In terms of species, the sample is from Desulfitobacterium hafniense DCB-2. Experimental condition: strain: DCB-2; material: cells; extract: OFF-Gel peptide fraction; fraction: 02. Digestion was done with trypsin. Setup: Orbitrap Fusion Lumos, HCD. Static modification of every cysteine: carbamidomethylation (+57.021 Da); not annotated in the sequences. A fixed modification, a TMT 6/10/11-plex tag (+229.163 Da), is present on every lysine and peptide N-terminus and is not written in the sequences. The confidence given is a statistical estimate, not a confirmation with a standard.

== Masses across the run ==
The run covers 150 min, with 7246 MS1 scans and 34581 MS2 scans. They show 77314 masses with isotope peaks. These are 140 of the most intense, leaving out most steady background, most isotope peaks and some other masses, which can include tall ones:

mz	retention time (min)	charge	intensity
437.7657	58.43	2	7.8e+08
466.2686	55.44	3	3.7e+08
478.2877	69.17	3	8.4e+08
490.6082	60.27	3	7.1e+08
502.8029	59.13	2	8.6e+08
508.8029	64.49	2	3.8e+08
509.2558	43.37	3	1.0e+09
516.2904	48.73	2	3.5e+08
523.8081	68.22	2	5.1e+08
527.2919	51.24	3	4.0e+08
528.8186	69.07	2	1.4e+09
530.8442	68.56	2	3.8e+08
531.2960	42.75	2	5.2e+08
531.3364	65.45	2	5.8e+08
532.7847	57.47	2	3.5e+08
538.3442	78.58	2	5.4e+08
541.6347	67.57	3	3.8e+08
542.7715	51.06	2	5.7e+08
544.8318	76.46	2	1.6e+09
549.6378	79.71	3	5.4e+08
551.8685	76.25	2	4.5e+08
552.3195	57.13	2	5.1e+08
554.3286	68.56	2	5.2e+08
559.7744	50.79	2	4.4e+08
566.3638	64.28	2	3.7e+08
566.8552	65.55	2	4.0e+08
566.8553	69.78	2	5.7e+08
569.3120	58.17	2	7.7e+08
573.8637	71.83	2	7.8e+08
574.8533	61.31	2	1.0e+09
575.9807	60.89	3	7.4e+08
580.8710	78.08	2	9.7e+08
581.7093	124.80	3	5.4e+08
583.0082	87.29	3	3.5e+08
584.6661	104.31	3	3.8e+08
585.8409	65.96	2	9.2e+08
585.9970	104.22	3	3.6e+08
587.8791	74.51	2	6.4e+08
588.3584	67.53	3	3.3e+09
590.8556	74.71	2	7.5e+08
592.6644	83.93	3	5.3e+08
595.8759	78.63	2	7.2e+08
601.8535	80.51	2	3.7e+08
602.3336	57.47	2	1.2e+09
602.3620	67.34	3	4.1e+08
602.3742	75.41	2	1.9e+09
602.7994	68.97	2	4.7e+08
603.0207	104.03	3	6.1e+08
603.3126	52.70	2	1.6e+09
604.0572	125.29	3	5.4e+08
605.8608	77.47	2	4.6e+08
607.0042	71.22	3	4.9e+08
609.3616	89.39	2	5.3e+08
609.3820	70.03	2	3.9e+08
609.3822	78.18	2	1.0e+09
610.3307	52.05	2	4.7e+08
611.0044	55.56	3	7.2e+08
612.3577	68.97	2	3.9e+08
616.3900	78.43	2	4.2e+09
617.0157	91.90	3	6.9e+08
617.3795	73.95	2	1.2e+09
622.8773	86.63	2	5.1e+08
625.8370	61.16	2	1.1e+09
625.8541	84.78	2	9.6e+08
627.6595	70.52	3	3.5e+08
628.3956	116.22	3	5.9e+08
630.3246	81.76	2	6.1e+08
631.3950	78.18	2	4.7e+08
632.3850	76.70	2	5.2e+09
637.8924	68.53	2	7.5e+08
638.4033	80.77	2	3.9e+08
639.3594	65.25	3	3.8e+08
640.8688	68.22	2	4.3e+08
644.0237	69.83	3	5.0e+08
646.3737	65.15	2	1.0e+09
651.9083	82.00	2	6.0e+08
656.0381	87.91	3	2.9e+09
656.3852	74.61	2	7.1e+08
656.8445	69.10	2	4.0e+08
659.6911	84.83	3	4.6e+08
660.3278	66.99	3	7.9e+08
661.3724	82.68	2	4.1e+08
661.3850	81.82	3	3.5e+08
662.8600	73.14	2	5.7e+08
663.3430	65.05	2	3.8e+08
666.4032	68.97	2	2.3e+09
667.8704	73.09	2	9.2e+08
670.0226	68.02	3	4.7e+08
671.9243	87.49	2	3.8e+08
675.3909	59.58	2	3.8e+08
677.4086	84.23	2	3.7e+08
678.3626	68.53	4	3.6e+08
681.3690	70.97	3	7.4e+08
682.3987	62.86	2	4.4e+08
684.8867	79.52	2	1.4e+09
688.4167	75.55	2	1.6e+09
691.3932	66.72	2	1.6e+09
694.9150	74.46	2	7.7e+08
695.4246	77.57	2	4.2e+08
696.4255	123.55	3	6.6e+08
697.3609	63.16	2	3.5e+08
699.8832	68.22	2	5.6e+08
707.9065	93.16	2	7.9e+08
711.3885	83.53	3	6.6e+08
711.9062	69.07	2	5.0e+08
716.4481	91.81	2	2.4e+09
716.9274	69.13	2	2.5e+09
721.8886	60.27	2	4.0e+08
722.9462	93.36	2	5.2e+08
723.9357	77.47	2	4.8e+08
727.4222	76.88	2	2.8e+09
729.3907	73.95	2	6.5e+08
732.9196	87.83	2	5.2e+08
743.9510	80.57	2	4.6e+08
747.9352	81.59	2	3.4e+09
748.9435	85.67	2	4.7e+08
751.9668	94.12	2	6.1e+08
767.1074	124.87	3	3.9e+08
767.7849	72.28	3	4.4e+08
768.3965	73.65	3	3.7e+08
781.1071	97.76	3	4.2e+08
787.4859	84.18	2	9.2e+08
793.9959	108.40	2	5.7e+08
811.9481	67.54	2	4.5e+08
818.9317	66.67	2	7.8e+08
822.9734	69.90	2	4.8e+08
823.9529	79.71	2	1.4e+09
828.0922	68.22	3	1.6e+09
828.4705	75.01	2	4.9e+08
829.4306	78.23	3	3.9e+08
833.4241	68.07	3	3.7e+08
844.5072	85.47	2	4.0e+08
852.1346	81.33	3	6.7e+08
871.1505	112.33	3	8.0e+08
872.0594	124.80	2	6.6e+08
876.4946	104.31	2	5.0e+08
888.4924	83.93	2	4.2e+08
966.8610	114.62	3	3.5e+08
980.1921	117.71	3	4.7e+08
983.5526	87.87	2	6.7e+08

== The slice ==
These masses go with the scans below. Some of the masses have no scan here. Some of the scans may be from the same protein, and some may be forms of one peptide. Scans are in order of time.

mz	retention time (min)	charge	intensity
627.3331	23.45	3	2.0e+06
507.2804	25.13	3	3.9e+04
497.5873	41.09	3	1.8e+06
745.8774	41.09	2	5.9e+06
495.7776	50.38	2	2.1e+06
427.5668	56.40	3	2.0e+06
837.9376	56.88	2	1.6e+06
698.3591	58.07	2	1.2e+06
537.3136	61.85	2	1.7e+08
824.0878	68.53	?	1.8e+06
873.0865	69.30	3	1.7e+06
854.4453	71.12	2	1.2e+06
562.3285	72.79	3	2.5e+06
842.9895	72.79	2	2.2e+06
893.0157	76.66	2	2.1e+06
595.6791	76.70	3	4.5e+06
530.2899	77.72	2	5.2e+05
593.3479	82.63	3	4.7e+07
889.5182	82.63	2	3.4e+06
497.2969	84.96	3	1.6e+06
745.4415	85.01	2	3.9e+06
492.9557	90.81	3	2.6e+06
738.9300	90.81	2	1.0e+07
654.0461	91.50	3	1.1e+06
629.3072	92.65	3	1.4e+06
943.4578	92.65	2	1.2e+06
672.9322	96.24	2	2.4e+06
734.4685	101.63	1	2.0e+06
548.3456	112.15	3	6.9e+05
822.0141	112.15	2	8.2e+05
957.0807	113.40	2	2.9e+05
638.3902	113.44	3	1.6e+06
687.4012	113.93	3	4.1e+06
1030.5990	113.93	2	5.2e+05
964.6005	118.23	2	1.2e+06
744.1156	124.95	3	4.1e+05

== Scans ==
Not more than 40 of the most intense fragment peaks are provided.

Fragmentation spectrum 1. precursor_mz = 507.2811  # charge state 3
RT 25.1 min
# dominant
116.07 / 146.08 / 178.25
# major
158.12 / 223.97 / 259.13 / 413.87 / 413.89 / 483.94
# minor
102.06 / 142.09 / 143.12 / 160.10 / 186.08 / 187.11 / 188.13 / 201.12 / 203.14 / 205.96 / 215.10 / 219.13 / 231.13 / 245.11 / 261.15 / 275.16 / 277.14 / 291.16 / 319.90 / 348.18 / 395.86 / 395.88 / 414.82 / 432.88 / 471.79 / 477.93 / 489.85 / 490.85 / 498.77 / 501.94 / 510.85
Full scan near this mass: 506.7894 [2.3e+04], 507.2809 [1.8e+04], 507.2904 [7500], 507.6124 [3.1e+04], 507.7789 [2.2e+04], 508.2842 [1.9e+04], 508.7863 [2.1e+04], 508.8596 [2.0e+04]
Sequence: not identified

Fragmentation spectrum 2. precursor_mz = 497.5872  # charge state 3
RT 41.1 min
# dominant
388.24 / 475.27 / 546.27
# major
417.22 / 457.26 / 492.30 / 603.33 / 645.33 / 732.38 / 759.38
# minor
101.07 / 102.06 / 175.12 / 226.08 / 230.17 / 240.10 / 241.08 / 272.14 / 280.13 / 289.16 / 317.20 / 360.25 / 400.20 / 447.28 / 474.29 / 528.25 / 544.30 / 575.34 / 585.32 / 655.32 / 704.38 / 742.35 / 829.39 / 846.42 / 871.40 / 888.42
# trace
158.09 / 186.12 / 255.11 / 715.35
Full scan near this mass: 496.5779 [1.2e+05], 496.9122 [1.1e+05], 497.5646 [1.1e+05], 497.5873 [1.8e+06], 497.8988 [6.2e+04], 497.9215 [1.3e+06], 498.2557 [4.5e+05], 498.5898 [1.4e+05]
Sequence: SASQENVEQNR (99%)
Peak identities: immonium Q 101.07; immonium E 102.06; y1-NH3 158.09; y1 175.12; intact tag 230.17; y2-NH3 272.14; y2 289.16; b1 317.20; a2 360.25; b2 388.24; y3-NH3 400.20; y3 417.22; a3 447.28; b3-H2O 457.26; b3 475.27; y4-H2O 528.25; y4 546.27; a4 575.34; b4-H2O 585.32; b4 603.33; y5 645.33; a5 704.38; b5-NH3 715.35; b5 732.38; y6-NH3 742.35; y6 759.38; b6-NH3 829.39; b6 846.42; y7-NH3 871.40; y7 888.42

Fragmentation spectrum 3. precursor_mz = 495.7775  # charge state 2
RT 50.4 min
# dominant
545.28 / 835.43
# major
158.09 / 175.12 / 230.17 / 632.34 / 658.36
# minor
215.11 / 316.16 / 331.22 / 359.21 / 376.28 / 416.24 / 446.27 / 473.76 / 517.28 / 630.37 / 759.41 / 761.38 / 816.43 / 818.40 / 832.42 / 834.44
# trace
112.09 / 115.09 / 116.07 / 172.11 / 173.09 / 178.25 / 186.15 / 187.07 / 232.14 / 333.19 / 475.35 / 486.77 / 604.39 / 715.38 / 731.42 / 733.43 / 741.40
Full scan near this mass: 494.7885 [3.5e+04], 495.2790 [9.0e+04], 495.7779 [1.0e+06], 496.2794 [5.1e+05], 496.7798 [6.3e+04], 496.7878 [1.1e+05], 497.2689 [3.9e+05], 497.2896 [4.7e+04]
Sequence: EGELTGR (99%)
Peak identities: immonium R-NH3 112.09; y1-NH3 158.09; y1 175.12; internal-GE 187.07; y2-NH3 215.11; intact tag 230.17; y2 232.14; y3-NH3 316.16; a1 331.22; y3 333.19; b1 359.21; b2 416.24; y4 446.27; prec-H2O++ 486.77; a3 517.28; b3 545.28; a4 630.37; y6 632.34; b4 658.36; a5 731.42; b5-H2O 741.40; b5 759.41; b6 816.43

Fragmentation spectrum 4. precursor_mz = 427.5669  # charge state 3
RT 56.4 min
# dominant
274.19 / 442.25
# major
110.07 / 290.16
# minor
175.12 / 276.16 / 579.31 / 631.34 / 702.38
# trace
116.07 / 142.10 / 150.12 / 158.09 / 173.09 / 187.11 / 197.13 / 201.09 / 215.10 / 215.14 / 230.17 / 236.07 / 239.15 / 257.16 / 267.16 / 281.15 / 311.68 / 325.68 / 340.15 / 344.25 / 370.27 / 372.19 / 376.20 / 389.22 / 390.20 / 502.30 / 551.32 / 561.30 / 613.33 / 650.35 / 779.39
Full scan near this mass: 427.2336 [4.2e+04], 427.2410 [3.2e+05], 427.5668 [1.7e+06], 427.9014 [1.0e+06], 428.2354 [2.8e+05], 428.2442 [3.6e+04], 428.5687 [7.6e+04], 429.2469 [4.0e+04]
Sequence: PDHAEIDVR (99%)
Peak identities: immonium H 110.07; y1-NH3 158.09; internal-AE-CO 173.09; y1 175.12; internal-DV-CO 187.11; internal-AE 201.09; internal-DV 215.10; intact tag 230.17; y2-NH3 257.16; y2 274.19; b3-H2O++ 281.15; b3++ 290.16; b4++ 325.68; y3-NH3 372.19; y3 389.22; b5++ 390.20; b2 442.25; y4 502.30; a3 551.32; b3-H2O 561.30; b3 579.31; y5-H2O 613.33; y5 631.34; b4 650.35; y6 702.38; b5 779.39

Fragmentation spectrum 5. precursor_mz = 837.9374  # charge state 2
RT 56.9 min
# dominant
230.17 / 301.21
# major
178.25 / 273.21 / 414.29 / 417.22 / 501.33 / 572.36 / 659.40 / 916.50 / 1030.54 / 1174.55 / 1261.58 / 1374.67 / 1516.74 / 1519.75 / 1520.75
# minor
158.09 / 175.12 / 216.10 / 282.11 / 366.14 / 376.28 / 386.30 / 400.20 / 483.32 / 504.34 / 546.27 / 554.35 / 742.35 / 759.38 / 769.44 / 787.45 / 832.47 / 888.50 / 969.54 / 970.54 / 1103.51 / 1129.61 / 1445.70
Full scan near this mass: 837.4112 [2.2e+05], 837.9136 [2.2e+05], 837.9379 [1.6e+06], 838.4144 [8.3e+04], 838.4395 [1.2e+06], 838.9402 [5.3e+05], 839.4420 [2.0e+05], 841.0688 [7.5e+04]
Compared with scan 2, the neutral mass is about 184.12 Da heavier. Shared peaks include that scan's y1, y3, y4 and y6. Shifted by that mass: scan 2's b1 to 501.33 (b3 here), b2 to 572.36 (b4 here), b3 to 659.40 (b5 here), b4 to 787.45 (b6 here), b5 to 916.50 (b7 here).
Sequence: ALSASQENVEQNR (99%)
Peak identities: y1-NH3 158.09; y1 175.12; internal-SQ 216.10; intact tag 230.17; a1 273.21; b1 301.21; a2 386.30; y3-NH3 400.20; b2 414.29; y3 417.22; b3-H2O 483.32; b3 501.33; y4 546.27; b4-H2O 554.35; b4 572.36; b5 659.40; y6-NH3 742.35; y6 759.38; b6-H2O 769.44; b6 787.45; a7 888.50; b7 916.50; b8 1030.54; y9 1103.51; b9 1129.61; y10 1174.55; y11 1261.58; y12 1374.67

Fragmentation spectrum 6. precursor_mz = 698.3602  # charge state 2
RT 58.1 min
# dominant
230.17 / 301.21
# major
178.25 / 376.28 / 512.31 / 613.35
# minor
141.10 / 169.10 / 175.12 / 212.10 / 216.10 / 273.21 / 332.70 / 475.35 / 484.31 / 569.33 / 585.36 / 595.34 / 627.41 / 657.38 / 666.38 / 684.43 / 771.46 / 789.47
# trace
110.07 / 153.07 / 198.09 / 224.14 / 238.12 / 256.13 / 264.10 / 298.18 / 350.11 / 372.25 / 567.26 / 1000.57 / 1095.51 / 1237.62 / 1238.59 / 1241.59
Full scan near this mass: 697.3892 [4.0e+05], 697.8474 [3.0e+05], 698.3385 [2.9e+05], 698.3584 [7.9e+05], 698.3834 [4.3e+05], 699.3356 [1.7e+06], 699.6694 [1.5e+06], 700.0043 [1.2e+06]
Sequence: AALSQENYDR (60%); other (40%)
Peak identities: y1 175.12; intact tag 230.17; a1 273.21; b1 301.21; b2 372.25; y4 567.26; y9 1095.51

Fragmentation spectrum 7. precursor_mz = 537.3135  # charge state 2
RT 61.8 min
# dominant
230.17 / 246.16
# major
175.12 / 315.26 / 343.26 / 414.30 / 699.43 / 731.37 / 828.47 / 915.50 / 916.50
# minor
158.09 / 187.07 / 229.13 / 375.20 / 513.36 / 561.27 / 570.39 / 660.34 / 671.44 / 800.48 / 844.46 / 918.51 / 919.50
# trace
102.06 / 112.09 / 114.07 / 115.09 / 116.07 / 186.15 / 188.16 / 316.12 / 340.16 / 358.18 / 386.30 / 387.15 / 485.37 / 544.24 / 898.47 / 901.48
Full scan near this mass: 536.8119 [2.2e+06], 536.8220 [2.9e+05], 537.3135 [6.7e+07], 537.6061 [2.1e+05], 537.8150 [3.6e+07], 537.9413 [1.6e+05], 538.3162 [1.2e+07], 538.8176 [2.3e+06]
Sequence: IAVGEEAR (99%)
Peak identities: immonium E 102.06; immonium R-NH3 112.09; y1-NH3 158.09; y1 175.12; internal-GE 187.07; y2-NH3 229.13; intact tag 230.17; y2 246.16; a1 315.26; internal-GEE 316.12; b1 343.26; y3-NH3 358.18; y3 375.20; a2 386.30; internal-GEEA 387.15; b2 414.30; a3 485.37; b3 513.36; y5-NH3 544.24; y5 561.27; b4 570.39; y6 660.34; a5 671.44; b5 699.43; y7 731.37; a6 800.48; b6 828.47

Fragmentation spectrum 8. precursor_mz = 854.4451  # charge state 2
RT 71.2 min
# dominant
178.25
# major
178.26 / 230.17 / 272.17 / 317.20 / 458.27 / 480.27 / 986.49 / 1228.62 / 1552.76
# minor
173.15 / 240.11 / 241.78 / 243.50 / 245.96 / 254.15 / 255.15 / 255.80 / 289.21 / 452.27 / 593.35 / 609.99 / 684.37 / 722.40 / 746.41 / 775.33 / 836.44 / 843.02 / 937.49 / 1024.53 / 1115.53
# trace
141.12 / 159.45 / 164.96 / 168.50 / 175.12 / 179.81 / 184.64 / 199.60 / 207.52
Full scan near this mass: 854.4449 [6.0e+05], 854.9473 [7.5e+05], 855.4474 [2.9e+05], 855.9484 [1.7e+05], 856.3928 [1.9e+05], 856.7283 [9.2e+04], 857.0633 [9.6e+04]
Sequence: SYLEGGTSPESVPR (99%)
Peak identities: y1 175.12; intact tag 230.17; y2-NH3 255.15; y2 272.17; a1 289.21; b1 317.20; a2 452.27; y4 458.27; b2 480.27; b3 593.35; y6 684.37; b4 722.40; b6 836.44; b7 937.49; y10 986.49; b8 1024.53; y11 1115.53; y12 1228.62

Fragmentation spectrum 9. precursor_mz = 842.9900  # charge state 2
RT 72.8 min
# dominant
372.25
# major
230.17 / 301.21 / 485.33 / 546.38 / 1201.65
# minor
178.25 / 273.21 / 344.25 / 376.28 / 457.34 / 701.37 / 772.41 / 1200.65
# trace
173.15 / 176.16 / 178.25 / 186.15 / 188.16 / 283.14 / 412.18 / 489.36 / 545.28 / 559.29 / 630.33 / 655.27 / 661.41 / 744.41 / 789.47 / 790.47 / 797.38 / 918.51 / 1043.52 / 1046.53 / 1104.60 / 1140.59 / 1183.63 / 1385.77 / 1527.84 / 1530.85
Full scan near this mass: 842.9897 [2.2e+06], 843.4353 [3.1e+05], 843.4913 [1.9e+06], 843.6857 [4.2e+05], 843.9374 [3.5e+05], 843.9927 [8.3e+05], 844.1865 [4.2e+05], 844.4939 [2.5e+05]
Sequence: AAIPGQEQDGIK (99%)
Peak identities: intact tag 230.17; a1 273.21; internal-PGQ 283.14; b1 301.21; a2 344.25; b2 372.25; y1 376.28; internal-PGQE 412.18; a3 457.34; b3 485.33; y2 489.36; y3 546.38; internal-PGQEQD 655.27; y4 661.41; y5 789.47; y6 918.51; y9 1200.65

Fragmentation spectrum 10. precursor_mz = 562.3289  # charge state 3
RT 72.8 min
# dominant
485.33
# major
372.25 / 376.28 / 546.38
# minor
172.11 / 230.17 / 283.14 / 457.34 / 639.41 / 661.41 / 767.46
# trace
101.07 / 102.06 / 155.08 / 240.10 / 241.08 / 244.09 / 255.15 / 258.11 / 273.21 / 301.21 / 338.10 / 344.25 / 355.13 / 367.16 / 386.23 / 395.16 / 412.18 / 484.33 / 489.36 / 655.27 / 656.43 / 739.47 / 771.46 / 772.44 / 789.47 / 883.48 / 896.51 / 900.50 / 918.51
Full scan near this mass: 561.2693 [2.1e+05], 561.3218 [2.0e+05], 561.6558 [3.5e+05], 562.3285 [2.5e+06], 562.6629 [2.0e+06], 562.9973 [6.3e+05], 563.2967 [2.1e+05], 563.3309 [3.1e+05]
The same neutral mass as scan 9, at another charge and at about the same time. The peaks in common include that scan's b2, b3, y1, y2, y3, y4, y5 and y6.
Sequence: AAIPGQEQDGIK (99%)
Peak identities: immonium Q 101.07; immonium E 102.06; internal-PG 155.08; intact tag 230.17; internal-QE-H2O 240.10; internal-QD 244.09; internal-QE 258.11; a1 273.21; internal-PGQ 283.14; b1 301.21; a2 344.25; b2 372.25; y1 376.28; y5-H2O++ 386.23; internal-PGQE 412.18; a3 457.34; b3 485.33; y2 489.36; y3 546.38; b5 639.41; internal-PGQEQD 655.27; y4 661.41; a6 739.47; b6 767.46; y5-H2O 771.46; y5-NH3 772.44; y5 789.47; b7 896.51; y6-H2O 900.50; y6 918.51

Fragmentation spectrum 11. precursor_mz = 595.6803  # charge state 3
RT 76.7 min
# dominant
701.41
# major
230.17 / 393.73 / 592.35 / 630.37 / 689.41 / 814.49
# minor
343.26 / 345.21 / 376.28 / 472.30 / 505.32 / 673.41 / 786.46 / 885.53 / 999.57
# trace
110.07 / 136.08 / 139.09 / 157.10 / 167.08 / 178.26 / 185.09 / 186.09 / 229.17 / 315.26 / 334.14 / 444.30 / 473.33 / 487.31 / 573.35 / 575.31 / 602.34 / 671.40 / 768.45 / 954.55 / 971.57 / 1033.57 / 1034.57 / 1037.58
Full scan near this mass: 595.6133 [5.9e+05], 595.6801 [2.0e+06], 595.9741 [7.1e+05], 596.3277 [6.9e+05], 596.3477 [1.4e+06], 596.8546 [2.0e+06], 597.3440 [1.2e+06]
Sequence: IETGAIANPPSEK (99%)
Peak identities: internal-PS-CO 157.10; internal-PS-H2O 167.08; internal-PS 185.09; internal-AN 186.09; intact tag 230.17; a1 315.26; b1 343.26; y4++ 345.21; y1 376.28; y5++ 393.73; a2 444.30; b2 472.30; y2-H2O 487.31; y2 505.32; b3 573.35; y3 592.35; b4 630.37; y4-H2O 671.40; a5 673.41; y4 689.41; b5 701.41; y5-H2O 768.45; y5 786.46; b6 814.49; b7 885.53; a8 971.57; b8 999.57

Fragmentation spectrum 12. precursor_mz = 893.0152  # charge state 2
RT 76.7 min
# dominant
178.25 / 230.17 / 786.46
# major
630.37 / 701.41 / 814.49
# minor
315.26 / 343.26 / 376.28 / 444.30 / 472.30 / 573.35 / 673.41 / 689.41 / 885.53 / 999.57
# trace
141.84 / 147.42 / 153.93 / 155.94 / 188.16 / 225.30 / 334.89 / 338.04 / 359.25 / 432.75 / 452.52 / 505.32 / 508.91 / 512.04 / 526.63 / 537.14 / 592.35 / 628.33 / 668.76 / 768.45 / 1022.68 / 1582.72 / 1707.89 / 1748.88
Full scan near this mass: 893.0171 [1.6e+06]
The same neutral mass as scan 11, in a different charge state and at about the same time. The peaks in common include scan 11's b6, b7, b8, y1, y2, y3, y4 and y5.
Sequence: IETGAIANPPSEK (99%)
Peak identities: intact tag 230.17; a1 315.26; b1 343.26; y1-NH3 359.25; y1 376.28; a2 444.30; b2 472.30; y2 505.32; b3 573.35; y3 592.35; b4 630.37; a5 673.41; y4 689.41; b5 701.41; y5-H2O 768.45; y5 786.46; b6 814.49; b7 885.53; b8 999.57

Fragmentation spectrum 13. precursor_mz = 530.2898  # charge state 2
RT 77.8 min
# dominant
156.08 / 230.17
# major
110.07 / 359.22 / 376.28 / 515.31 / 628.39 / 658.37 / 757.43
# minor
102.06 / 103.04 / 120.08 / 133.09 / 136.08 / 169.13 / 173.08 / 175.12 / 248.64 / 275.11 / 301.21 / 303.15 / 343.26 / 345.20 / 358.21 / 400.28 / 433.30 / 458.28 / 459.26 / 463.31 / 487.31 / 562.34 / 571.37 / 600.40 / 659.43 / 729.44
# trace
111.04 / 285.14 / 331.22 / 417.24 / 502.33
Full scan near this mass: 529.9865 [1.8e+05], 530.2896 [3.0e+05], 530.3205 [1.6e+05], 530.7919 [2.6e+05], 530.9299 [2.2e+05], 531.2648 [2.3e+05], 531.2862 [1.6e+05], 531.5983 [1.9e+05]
Sequence: EVGIEFH (99%)
Peak identities: immonium E 102.06; immonium H 110.07; immonium F 120.08; y1 156.08; intact tag 230.17; y2-H2O 285.14; y2 303.15; a1 331.22; b1 359.22; b2 458.28; a3 487.31; b3 515.31; a4 600.40; b4 628.39; a5 729.44; b5 757.43

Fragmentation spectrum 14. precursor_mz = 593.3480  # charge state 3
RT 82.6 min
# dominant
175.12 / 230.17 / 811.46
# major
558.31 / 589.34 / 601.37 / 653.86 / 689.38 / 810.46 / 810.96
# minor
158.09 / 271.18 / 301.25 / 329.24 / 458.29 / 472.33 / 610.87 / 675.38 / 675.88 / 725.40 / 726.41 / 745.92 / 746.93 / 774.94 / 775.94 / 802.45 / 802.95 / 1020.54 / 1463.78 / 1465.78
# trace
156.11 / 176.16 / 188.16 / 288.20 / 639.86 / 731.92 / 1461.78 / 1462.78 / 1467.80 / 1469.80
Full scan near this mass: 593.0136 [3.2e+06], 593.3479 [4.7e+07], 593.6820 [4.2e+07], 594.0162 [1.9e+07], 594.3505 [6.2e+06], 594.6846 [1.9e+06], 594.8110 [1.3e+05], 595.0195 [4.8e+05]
Sequence: VGGDKFDEAIIR (99%)
Peak identities: y1-NH3 158.09; y1 175.12; intact tag 230.17; y2-NH3 271.18; y2 288.20; a1 301.25; b1 329.24; b5++ 458.29; y4 472.33; b4 558.31; b7++ 589.34; y5 601.37; y8++ 610.87; b8++ 653.86; b9++ 689.38; y11++ 725.40; b10++ 745.92

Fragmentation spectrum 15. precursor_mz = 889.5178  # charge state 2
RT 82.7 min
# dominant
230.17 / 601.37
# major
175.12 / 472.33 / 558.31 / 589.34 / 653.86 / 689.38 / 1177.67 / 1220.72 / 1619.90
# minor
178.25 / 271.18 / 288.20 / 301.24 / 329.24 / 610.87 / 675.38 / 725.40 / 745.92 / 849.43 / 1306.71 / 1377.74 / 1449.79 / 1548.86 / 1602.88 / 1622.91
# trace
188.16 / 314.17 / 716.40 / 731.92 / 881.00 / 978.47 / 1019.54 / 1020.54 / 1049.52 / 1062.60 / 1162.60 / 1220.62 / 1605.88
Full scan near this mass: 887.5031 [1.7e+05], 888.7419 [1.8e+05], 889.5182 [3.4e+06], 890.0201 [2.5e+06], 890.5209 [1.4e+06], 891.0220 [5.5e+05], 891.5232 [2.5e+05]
The same neutral mass as scan 14, in a different charge state and at about the same time. The peaks in common include that scan's b9++, b10++, y1, y2, y4, y5, y8++ and y11++.
Sequence: VGGDKFDEAIIR (99%)
Peak identities: y1 175.12; intact tag 230.17; y2-NH3 271.18; y2 288.20; a1 301.24; internal-EAI 314.17; b1 329.24; y4 472.33; b4 558.31; b7++ 589.34; y5 601.37; y8++ 610.87; b8++ 653.86; b9++ 689.38; y6 716.40; y11++ 725.40; b10++ 745.92; prec-NH3++ 881.00; b7 1177.67; y8 1220.72; b8 1306.71; b9 1377.74; y11 1449.79

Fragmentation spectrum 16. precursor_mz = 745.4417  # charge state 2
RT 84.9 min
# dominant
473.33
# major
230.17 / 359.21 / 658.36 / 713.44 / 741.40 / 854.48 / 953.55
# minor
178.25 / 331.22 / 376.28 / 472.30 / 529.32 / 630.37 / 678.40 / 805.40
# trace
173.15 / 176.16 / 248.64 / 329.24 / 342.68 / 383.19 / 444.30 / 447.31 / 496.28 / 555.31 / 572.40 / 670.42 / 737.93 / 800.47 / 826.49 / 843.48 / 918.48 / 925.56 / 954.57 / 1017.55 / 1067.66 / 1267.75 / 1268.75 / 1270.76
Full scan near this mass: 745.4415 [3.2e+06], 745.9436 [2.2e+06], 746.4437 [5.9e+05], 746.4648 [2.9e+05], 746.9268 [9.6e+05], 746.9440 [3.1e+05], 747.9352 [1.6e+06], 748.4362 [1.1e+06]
Sequence: ELGEM[+15.9949]LVPK (99%)
Peak identities: intact tag 230.17; a1 331.22; b1 359.21; y1 376.28; a2 444.30; b2 472.30; y2 473.33; b3 529.32; y3 572.40; a4 630.37; b4 658.36; prec-CH4SO++ 713.44; b5-CH4SO 741.40; b5 805.40; b6-CH4SO 854.48; b6 918.48; b7-CH4SO 953.55; b7 1017.55; y8-CH4SO 1067.66

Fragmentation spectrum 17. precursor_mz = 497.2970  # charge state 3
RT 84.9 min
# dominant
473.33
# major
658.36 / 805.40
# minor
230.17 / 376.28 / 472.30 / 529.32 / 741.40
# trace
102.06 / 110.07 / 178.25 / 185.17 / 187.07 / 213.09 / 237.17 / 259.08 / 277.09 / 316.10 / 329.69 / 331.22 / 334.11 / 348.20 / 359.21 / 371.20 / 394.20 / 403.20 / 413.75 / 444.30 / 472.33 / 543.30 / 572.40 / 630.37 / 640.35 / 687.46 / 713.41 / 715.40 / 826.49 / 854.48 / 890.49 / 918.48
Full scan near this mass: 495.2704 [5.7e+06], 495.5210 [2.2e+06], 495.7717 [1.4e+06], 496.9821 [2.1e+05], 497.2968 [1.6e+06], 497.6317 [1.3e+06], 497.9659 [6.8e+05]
Same neutral mass as scan 16, at another charge and at about the same time. Recurring here: scan 16's b2, b3, b4, b5, b6, y1, y2 and y3.
Sequence: ELGEM[+15.9949]LVPK (99%)
Peak identities: immonium E 102.06; internal-GE 187.07; intact tag 230.17; y2++ 237.17; internal-EM[+15.9949]-H2O 259.08; internal-EM[+15.9949] 277.09; internal-GEM[+15.9949]-H2O 316.10; a1 331.22; internal-GEM[+15.9949] 334.11; b1 359.21; y1 376.28; a2 444.30; b2 472.30; y2 473.33; b3 529.32; y3 572.40; a4 630.37; b4-H2O 640.35; b4 658.36; b5-CH4SO 741.40; b5 805.40; b6-CH4SO 854.48; a6 890.49; b6 918.48

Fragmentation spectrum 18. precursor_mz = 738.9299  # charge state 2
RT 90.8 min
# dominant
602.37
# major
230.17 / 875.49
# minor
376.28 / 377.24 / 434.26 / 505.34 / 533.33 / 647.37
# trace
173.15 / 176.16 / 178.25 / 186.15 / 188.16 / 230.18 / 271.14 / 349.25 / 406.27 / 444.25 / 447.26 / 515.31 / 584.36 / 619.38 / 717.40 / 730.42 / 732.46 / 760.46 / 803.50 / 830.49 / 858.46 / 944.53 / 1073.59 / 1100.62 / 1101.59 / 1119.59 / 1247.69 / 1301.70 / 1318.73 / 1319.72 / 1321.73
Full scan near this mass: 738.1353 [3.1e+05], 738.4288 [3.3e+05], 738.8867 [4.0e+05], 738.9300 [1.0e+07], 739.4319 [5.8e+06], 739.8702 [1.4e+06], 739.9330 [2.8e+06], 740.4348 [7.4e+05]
Sequence: FGVNLDPEK (99%)
Peak identities: intact tag 230.17; internal-GVN 271.14; a1 349.25; y1 376.28; b1 377.24; a2 406.27; b2 434.26; a3 505.34; b3 533.33; y3-H2O 584.36; y3 602.37; a4 619.38; b4 647.37; y4 717.40; prec-NH3++ 730.42; a5 732.46; b5 760.46; y5 830.49; b6-NH3 858.46; b6 875.49; y6 944.53; a8 1073.59; y8 1100.62; b8 1101.59

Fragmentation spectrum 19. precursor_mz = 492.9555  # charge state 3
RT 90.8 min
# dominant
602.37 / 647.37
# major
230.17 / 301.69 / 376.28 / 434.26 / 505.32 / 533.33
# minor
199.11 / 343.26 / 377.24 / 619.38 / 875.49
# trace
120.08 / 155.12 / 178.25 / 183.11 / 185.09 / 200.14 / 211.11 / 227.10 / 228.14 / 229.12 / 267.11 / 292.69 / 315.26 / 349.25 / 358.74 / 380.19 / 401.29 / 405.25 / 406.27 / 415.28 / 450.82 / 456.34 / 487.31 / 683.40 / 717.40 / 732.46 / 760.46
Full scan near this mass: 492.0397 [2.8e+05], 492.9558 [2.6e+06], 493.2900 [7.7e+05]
Same neutral mass as scan 18, at another charge and at about the same time. The peaks in common include scan 18's b2, b3, b4, b5, b6, y1, y3 and y4.
Sequence: FGVNLDPEK (99%)
Peak identities: immonium F 120.08; internal-PE-CO 199.11; internal-NL-CO 200.14; internal-PE 227.10; internal-NL 228.14; internal-LD 229.12; intact tag 230.17; y3-H2O++ 292.69; y3++ 301.69; a1 349.25; y1 376.28; b1 377.24; a2 406.27; b2 434.26; y2-H2O 487.31; y2 505.32; b3 533.33; y3 602.37; a4 619.38; b4 647.37; y4 717.40; a5 732.46; b5 760.46; b6 875.49

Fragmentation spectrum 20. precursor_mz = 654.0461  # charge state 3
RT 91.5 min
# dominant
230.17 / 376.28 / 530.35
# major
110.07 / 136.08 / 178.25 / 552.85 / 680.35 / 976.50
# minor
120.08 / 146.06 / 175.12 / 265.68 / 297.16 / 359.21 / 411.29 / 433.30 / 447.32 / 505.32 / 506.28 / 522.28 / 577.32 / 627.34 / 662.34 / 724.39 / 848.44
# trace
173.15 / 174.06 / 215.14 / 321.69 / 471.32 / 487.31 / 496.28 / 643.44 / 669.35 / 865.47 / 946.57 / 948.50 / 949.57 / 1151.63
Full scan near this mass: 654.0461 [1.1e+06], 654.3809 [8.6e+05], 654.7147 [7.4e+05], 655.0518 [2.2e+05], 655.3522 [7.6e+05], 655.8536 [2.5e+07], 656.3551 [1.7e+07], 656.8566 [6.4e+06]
Sequence: YEASPAQIEVIPGK (98%)
Peak identities: immonium Y 136.08; intact tag 230.17; y3++ 265.68; internal-PAQ 297.16; y1 376.28; y2 433.30; b2 522.28; y3 530.35; y4 643.44; b4-H2O 662.34; b4 680.35; b6 848.44; a7 948.50; b7 976.50

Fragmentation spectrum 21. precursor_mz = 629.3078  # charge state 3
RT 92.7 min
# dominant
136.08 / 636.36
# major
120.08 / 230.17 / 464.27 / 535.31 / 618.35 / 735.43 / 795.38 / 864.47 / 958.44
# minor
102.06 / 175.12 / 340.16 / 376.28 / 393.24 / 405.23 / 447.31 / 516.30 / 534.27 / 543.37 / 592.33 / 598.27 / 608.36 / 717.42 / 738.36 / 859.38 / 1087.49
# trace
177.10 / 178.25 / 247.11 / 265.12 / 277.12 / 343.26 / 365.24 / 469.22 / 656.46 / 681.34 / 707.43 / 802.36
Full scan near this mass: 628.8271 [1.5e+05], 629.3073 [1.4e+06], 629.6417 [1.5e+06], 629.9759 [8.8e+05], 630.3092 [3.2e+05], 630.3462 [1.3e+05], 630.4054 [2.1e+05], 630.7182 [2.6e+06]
Sequence: YAATVEYGGFEFM[+15.9949]R (99%)
Peak identities: immonium E 102.06; immonium F 120.08; immonium Y 136.08; y1 175.12; intact tag 230.17; internal-FE 277.12; a1 365.24; b1 393.24; y3-CH4SO 405.23; b2 464.27; y3 469.22; y4-CH4SO 534.27; b3 535.31; y4 598.27; a4 608.36; b4-H2O 618.35; b4 636.36; y5-CH4SO 681.34; a5 707.43; b5-H2O 717.42; b5 735.43; y6-CH4SO 738.36; y7-CH4SO 795.38; y6 802.36; y7 859.38; b6 864.47; y8-CH4SO 958.44; y9-CH4SO 1087.49

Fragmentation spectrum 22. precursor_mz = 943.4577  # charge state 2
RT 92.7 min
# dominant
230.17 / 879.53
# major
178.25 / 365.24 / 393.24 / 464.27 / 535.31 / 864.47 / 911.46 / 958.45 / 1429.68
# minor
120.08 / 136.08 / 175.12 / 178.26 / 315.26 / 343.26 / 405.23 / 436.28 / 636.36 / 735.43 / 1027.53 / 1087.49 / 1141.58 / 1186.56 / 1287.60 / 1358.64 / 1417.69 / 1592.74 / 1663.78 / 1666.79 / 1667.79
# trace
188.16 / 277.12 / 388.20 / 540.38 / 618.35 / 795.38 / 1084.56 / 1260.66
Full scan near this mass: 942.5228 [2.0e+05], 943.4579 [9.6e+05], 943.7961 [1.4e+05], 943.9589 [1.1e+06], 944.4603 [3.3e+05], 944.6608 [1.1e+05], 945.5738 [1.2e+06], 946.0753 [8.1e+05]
Same neutral mass as scan 21, at another charge and at about the same time. Recurring here: scan 21's b1, b2, b3, b4, b5, b6 and y1.
Sequence: YAATVEYGGFEFM[+15.9949]R (99%)
Peak identities: immonium F 120.08; immonium Y 136.08; y1 175.12; intact tag 230.17; a1 365.24; b1 393.24; y3-CH4SO 405.23; a2 436.28; b2 464.27; b3 535.31; b4-H2O 618.35; b4 636.36; b5 735.43; y7-CH4SO 795.38; b6 864.47; prec-CH4SO++ 911.46; y8-CH4SO 958.45; b7 1027.53; b8 1084.56; y9-CH4SO 1087.49; b9 1141.58; y10-CH4SO 1186.56; y11-CH4SO 1287.60; y12-CH4SO 1358.64; b11 1417.69; y13-CH4SO 1429.68

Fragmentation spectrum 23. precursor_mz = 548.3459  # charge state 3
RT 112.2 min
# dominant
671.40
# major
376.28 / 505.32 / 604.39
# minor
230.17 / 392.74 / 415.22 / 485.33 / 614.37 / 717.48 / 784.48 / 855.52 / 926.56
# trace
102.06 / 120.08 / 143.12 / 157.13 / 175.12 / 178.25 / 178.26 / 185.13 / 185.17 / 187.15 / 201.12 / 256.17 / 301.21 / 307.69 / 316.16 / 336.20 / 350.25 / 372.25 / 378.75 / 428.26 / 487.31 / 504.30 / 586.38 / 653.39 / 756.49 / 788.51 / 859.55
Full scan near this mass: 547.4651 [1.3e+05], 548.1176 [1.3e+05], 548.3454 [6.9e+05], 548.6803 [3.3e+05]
Sequence: AALEGIAAIVEK (99%)
Peak identities: immonium E 102.06; internal-AL-CO 157.13; internal-AL 185.13; intact tag 230.17; internal-IAA 256.17; b1 301.21; b2 372.25; y1 376.28; b3 485.33; y2-H2O 487.31; y2 505.32; y3-H2O 586.38; y3 604.39; b4 614.37; b5-H2O 653.39; b5 671.40; y4 717.48; a6 756.49; b6 784.48; y5 788.51; b7 855.52; y6 859.55; b8 926.56

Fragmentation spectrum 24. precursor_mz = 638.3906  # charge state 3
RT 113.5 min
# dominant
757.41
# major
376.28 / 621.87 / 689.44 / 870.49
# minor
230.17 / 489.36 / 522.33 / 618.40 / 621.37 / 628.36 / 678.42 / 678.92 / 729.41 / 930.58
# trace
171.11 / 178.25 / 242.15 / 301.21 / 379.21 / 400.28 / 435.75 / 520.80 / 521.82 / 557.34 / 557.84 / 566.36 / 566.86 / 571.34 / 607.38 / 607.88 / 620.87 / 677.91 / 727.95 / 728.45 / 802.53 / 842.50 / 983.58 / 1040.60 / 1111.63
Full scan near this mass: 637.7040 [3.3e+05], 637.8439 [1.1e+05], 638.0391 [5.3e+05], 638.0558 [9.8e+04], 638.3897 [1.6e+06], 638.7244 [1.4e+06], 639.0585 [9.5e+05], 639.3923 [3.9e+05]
Sequence: AVGNGEIIGALAELK (99%)
Peak identities: internal-IG 171.11; intact tag 230.17; internal-IGA 242.15; b1 301.21; y1 376.28; b2 400.28; y2 489.36; b4 571.34; y3 618.40; b5 628.36; y4 689.44; a6 729.41; b6 757.41; y5 802.53; a7 842.50; b7 870.49; y7 930.58; b8 983.58; b9 1040.60; b10 1111.63

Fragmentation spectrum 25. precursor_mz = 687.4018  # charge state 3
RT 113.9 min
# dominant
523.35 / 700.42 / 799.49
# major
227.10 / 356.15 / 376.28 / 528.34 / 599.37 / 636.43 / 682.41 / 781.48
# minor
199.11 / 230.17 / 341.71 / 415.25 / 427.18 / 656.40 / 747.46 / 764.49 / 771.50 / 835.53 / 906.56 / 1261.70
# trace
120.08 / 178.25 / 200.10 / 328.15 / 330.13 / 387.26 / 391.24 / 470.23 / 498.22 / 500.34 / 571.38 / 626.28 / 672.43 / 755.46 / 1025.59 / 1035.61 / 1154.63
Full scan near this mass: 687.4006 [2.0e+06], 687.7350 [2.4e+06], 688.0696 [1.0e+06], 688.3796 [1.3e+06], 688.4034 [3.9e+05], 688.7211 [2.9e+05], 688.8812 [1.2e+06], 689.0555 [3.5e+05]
Sequence: GGALATVPEEAAQLFK (99%)
Peak identities: immonium F 120.08; internal-PE-CO 199.11; internal-AQ 200.10; internal-PE 227.10; intact tag 230.17; internal-EEA 330.13; internal-PEE 356.15; y1 376.28; a3 387.26; b3 415.25; internal-PEEA 427.18; internal-PEEAA 498.22; a4 500.34; y2 523.35; b4 528.34; a5 571.38; b5 599.37; internal-PEEAAQ 626.28; y3 636.43; a6 672.43; b6-H2O 682.41; b6 700.42; y4-NH3 747.46; y4 764.49; a7 771.50; b7-H2O 781.48; b7 799.49; y5 835.53; y6 906.56; b9 1025.59; y7 1035.61; b10 1154.63; y9 1261.70

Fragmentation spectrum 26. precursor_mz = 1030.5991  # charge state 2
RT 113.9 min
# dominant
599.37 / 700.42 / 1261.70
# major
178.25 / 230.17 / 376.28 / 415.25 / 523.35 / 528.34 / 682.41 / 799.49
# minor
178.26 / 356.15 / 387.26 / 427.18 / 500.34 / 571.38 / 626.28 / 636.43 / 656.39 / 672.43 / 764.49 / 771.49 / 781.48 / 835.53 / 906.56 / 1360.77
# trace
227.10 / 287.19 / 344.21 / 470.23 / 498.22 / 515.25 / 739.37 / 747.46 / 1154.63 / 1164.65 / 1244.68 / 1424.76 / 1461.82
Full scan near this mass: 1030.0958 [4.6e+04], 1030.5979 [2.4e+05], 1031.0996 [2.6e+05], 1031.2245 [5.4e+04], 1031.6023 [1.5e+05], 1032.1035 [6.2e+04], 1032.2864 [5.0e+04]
Same neutral mass as scan 25, in a different charge state and at about the same time. The peaks in common include that scan's b10, y1, y2, y3, y4, y5, y6 and y9.
Sequence: GGALATVPEEAAQLFK (99%)
Peak identities: internal-PE 227.10; intact tag 230.17; b1 287.19; b2 344.21; internal-PEE 356.15; y1 376.28; a3 387.26; b3 415.25; internal-PEEA 427.18; internal-PEEAA 498.22; a4 500.34; y2 523.35; b4 528.34; a5 571.38; b5 599.37; internal-PEEAAQ 626.28; y3 636.43; a6 672.43; b6-H2O 682.41; b6 700.42; y4-NH3 747.46; y4 764.49; a7 771.49; b7-H2O 781.48; b7 799.49; y5 835.53; y6 906.56; b10 1154.63; y8 1164.65; y9-NH3 1244.68; y9 1261.70; y10 1360.77; b13 1424.76; y11 1461.82

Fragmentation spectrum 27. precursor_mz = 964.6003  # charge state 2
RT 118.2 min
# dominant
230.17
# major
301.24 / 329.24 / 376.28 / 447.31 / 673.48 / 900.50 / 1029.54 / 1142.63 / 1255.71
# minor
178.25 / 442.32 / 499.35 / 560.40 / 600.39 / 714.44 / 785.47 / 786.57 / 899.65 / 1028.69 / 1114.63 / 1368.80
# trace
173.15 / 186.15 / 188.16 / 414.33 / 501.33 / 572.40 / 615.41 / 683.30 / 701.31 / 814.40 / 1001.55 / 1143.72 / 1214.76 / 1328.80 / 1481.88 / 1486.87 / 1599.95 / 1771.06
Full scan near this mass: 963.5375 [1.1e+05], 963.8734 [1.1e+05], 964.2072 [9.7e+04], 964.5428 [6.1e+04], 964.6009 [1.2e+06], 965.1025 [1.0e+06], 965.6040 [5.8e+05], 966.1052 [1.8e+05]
Sequence: VLGTNADELILLAK (99%)
Peak identities: intact tag 230.17; a1 301.24; b1 329.24; y1 376.28; a2 414.33; b2 442.32; y2 447.31; b3 499.35; y3 560.40; a4 572.40; b4 600.39; y4 673.48; b5 714.44; b6 785.47; y5 786.57; y6 899.65; b7 900.50; a8 1001.55; y7 1028.69; b8 1029.54; a9 1114.63; b9 1142.63; y8 1143.72; y9 1214.76; b10 1255.71; y10 1328.80; b11 1368.80; b12 1481.88; y12 1486.87; y13 1599.95

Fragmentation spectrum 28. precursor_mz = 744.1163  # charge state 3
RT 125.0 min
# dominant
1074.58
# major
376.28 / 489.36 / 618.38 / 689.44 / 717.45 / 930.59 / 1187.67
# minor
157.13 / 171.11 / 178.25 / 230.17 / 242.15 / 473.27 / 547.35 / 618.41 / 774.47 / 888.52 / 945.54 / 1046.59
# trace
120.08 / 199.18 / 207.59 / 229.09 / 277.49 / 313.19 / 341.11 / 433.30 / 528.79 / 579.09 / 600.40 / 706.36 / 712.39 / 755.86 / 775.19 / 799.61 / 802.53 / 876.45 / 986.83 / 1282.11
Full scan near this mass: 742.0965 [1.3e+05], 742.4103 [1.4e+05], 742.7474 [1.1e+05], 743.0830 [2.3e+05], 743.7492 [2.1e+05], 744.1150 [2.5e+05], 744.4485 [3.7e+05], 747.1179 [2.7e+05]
Relative to scan 24, this peptide measures about 317.18 Da heavier. Recurring here: scan 24's y1, y2, y3, y4, y5 and y7. Shifted by that mass: scan 24's b1 to 618.38 (b4 here), b2 to 717.45 (b5 here), b4 to 888.52 (b7 here), b5 to 945.54 (b8 here), b6 to 1074.58 (b9 here).
Sequence: LGFAVGNGEIIGALAELK (99%)
Peak identities: immonium F 120.08; internal-AV 171.11; internal-GNG 229.09; intact tag 230.17; internal-IGA 242.15; internal-GALA 313.19; y1 376.28; y2 489.36; b3 547.35; y3-H2O 600.40; b4 618.38; y3 618.41; y4 689.44; b5 717.45; b6 774.47; y5 802.53; b7 888.52; y7 930.59; b8 945.54; a9 1046.59; b9 1074.58; b10 1187.67

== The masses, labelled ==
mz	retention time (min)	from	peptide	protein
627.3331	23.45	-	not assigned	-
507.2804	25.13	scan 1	not assigned	-
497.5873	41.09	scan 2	SASQENVEQNR	Aminotransferase class I and II (B8G060)
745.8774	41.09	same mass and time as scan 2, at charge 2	SASQENVEQNR	Aminotransferase class I and II (B8G060)
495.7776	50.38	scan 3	EGELTGR	Fumarate reductase/succinate dehydrogenase flavoprotein domain protein (B8FYT4)
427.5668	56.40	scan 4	PDHAEIDVR	mreB
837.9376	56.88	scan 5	ALSASQENVEQNR	Aminotransferase class I and II (B8G060)
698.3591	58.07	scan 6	AALSQENYDR (uncertain)	YviE (B8FTV8), if the peptide is right
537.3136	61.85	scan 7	IAVGEEAR	mreB
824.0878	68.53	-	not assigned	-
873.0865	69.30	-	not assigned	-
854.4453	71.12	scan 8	SYLEGGTSPESVPR	Fumarate reductase/succinate dehydrogenase flavoprotein domain protein (B8FYT4)
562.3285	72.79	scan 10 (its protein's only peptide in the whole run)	AAIPGQEQDGIK	Negative regulator of flagellin synthesis (B8FTW2) (rests on one peptide)
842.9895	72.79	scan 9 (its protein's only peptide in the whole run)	AAIPGQEQDGIK	Negative regulator of flagellin synthesis (B8FTW2) (rests on one peptide)
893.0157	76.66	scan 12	IETGAIANPPSEK	Transcriptional regulator, XRE family (B8FVS9)
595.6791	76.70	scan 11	IETGAIANPPSEK	Transcriptional regulator, XRE family (B8FVS9)
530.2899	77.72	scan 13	EVGIEFH	Aminotransferase class I and II (B8G060)
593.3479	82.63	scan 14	VGGDKFDEAIIR	mreB
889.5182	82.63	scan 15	VGGDKFDEAIIR	mreB
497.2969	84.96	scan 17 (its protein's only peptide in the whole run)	ELGEM[+15.9949]LVPK	whiA (rests on one peptide)
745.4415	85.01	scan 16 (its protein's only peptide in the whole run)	ELGEM[+15.9949]LVPK	whiA (rests on one peptide)
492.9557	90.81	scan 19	FGVNLDPEK	Aminotransferase class I and II (B8G060)
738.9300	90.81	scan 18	FGVNLDPEK	Aminotransferase class I and II (B8G060)
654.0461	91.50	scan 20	YEASPAQIEVIPGK	YviE (B8FTV8)
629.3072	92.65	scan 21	YAATVEYGGFEFM[+15.9949]R	Aldo/keto reductase (B8FVA5)
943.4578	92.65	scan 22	YAATVEYGGFEFM[+15.9949]R	Aldo/keto reductase (B8FVA5)
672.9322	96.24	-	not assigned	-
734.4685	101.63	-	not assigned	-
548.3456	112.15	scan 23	AALEGIAAIVEK	YviE (B8FTV8)
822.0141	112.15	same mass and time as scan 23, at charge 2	AALEGIAAIVEK	YviE (B8FTV8)
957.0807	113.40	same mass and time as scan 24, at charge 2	AVGNGEIIGALAELK	Aminotransferase class I and II (B8G060)
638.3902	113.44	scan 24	AVGNGEIIGALAELK	Aminotransferase class I and II (B8G060)
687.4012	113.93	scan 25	GGALATVPEEAAQLFK	Aldo/keto reductase (B8FVA5)
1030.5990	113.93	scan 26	GGALATVPEEAAQLFK	Aldo/keto reductase (B8FVA5)
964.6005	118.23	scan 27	VLGTNADELILLAK	Transcriptional regulator, XRE family (B8FVS9)
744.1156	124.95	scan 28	LGFAVGNGEIIGALAELK	Aminotransferase class I and II (B8G060)

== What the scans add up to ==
- Scans 2, 5, 13, 18, 19, 24 and 28: 6 peptides of Aminotransferase class I and II (Dhaf_3098, B8G060). These scans cover residues 84-92, 227-233, 246-263 and 281-293 of its 388 residues.
- Scans 3 and 8: 2 peptides of Fumarate reductase/succinate dehydrogenase flavoprotein domain protein (Dhaf_2984, B8FYT4). These scans cover residues 175-188 and 246-252 of its 607 residues.
- Scans 4, 7, 14 and 15: 3 peptides of Cell shape-determining protein MreB (mreB, B8FZ06). These scans cover residues 42-49, 178-189 and 220-228 of its 328 residues.
- Scans 11, 12 and 27: 2 peptides of Transcriptional regulator, XRE family (Dhaf_0650, B8FVS9). These scans cover residues 36-48 and 56-69 of its 110 residues.
- Scans 20 and 23: 2 peptides of YviE (Dhaf_4193, B8FTV8). These scans cover residues 79-90 and 132-145 of its 183 residues. Scan 6 may belong here too.
- Scans 21, 22, 25 and 26: 2 peptides of Aldo/keto reductase (Dhaf_2587, B8FVA5). These scans cover residues 116-129 and 202-217 of its 368 residues.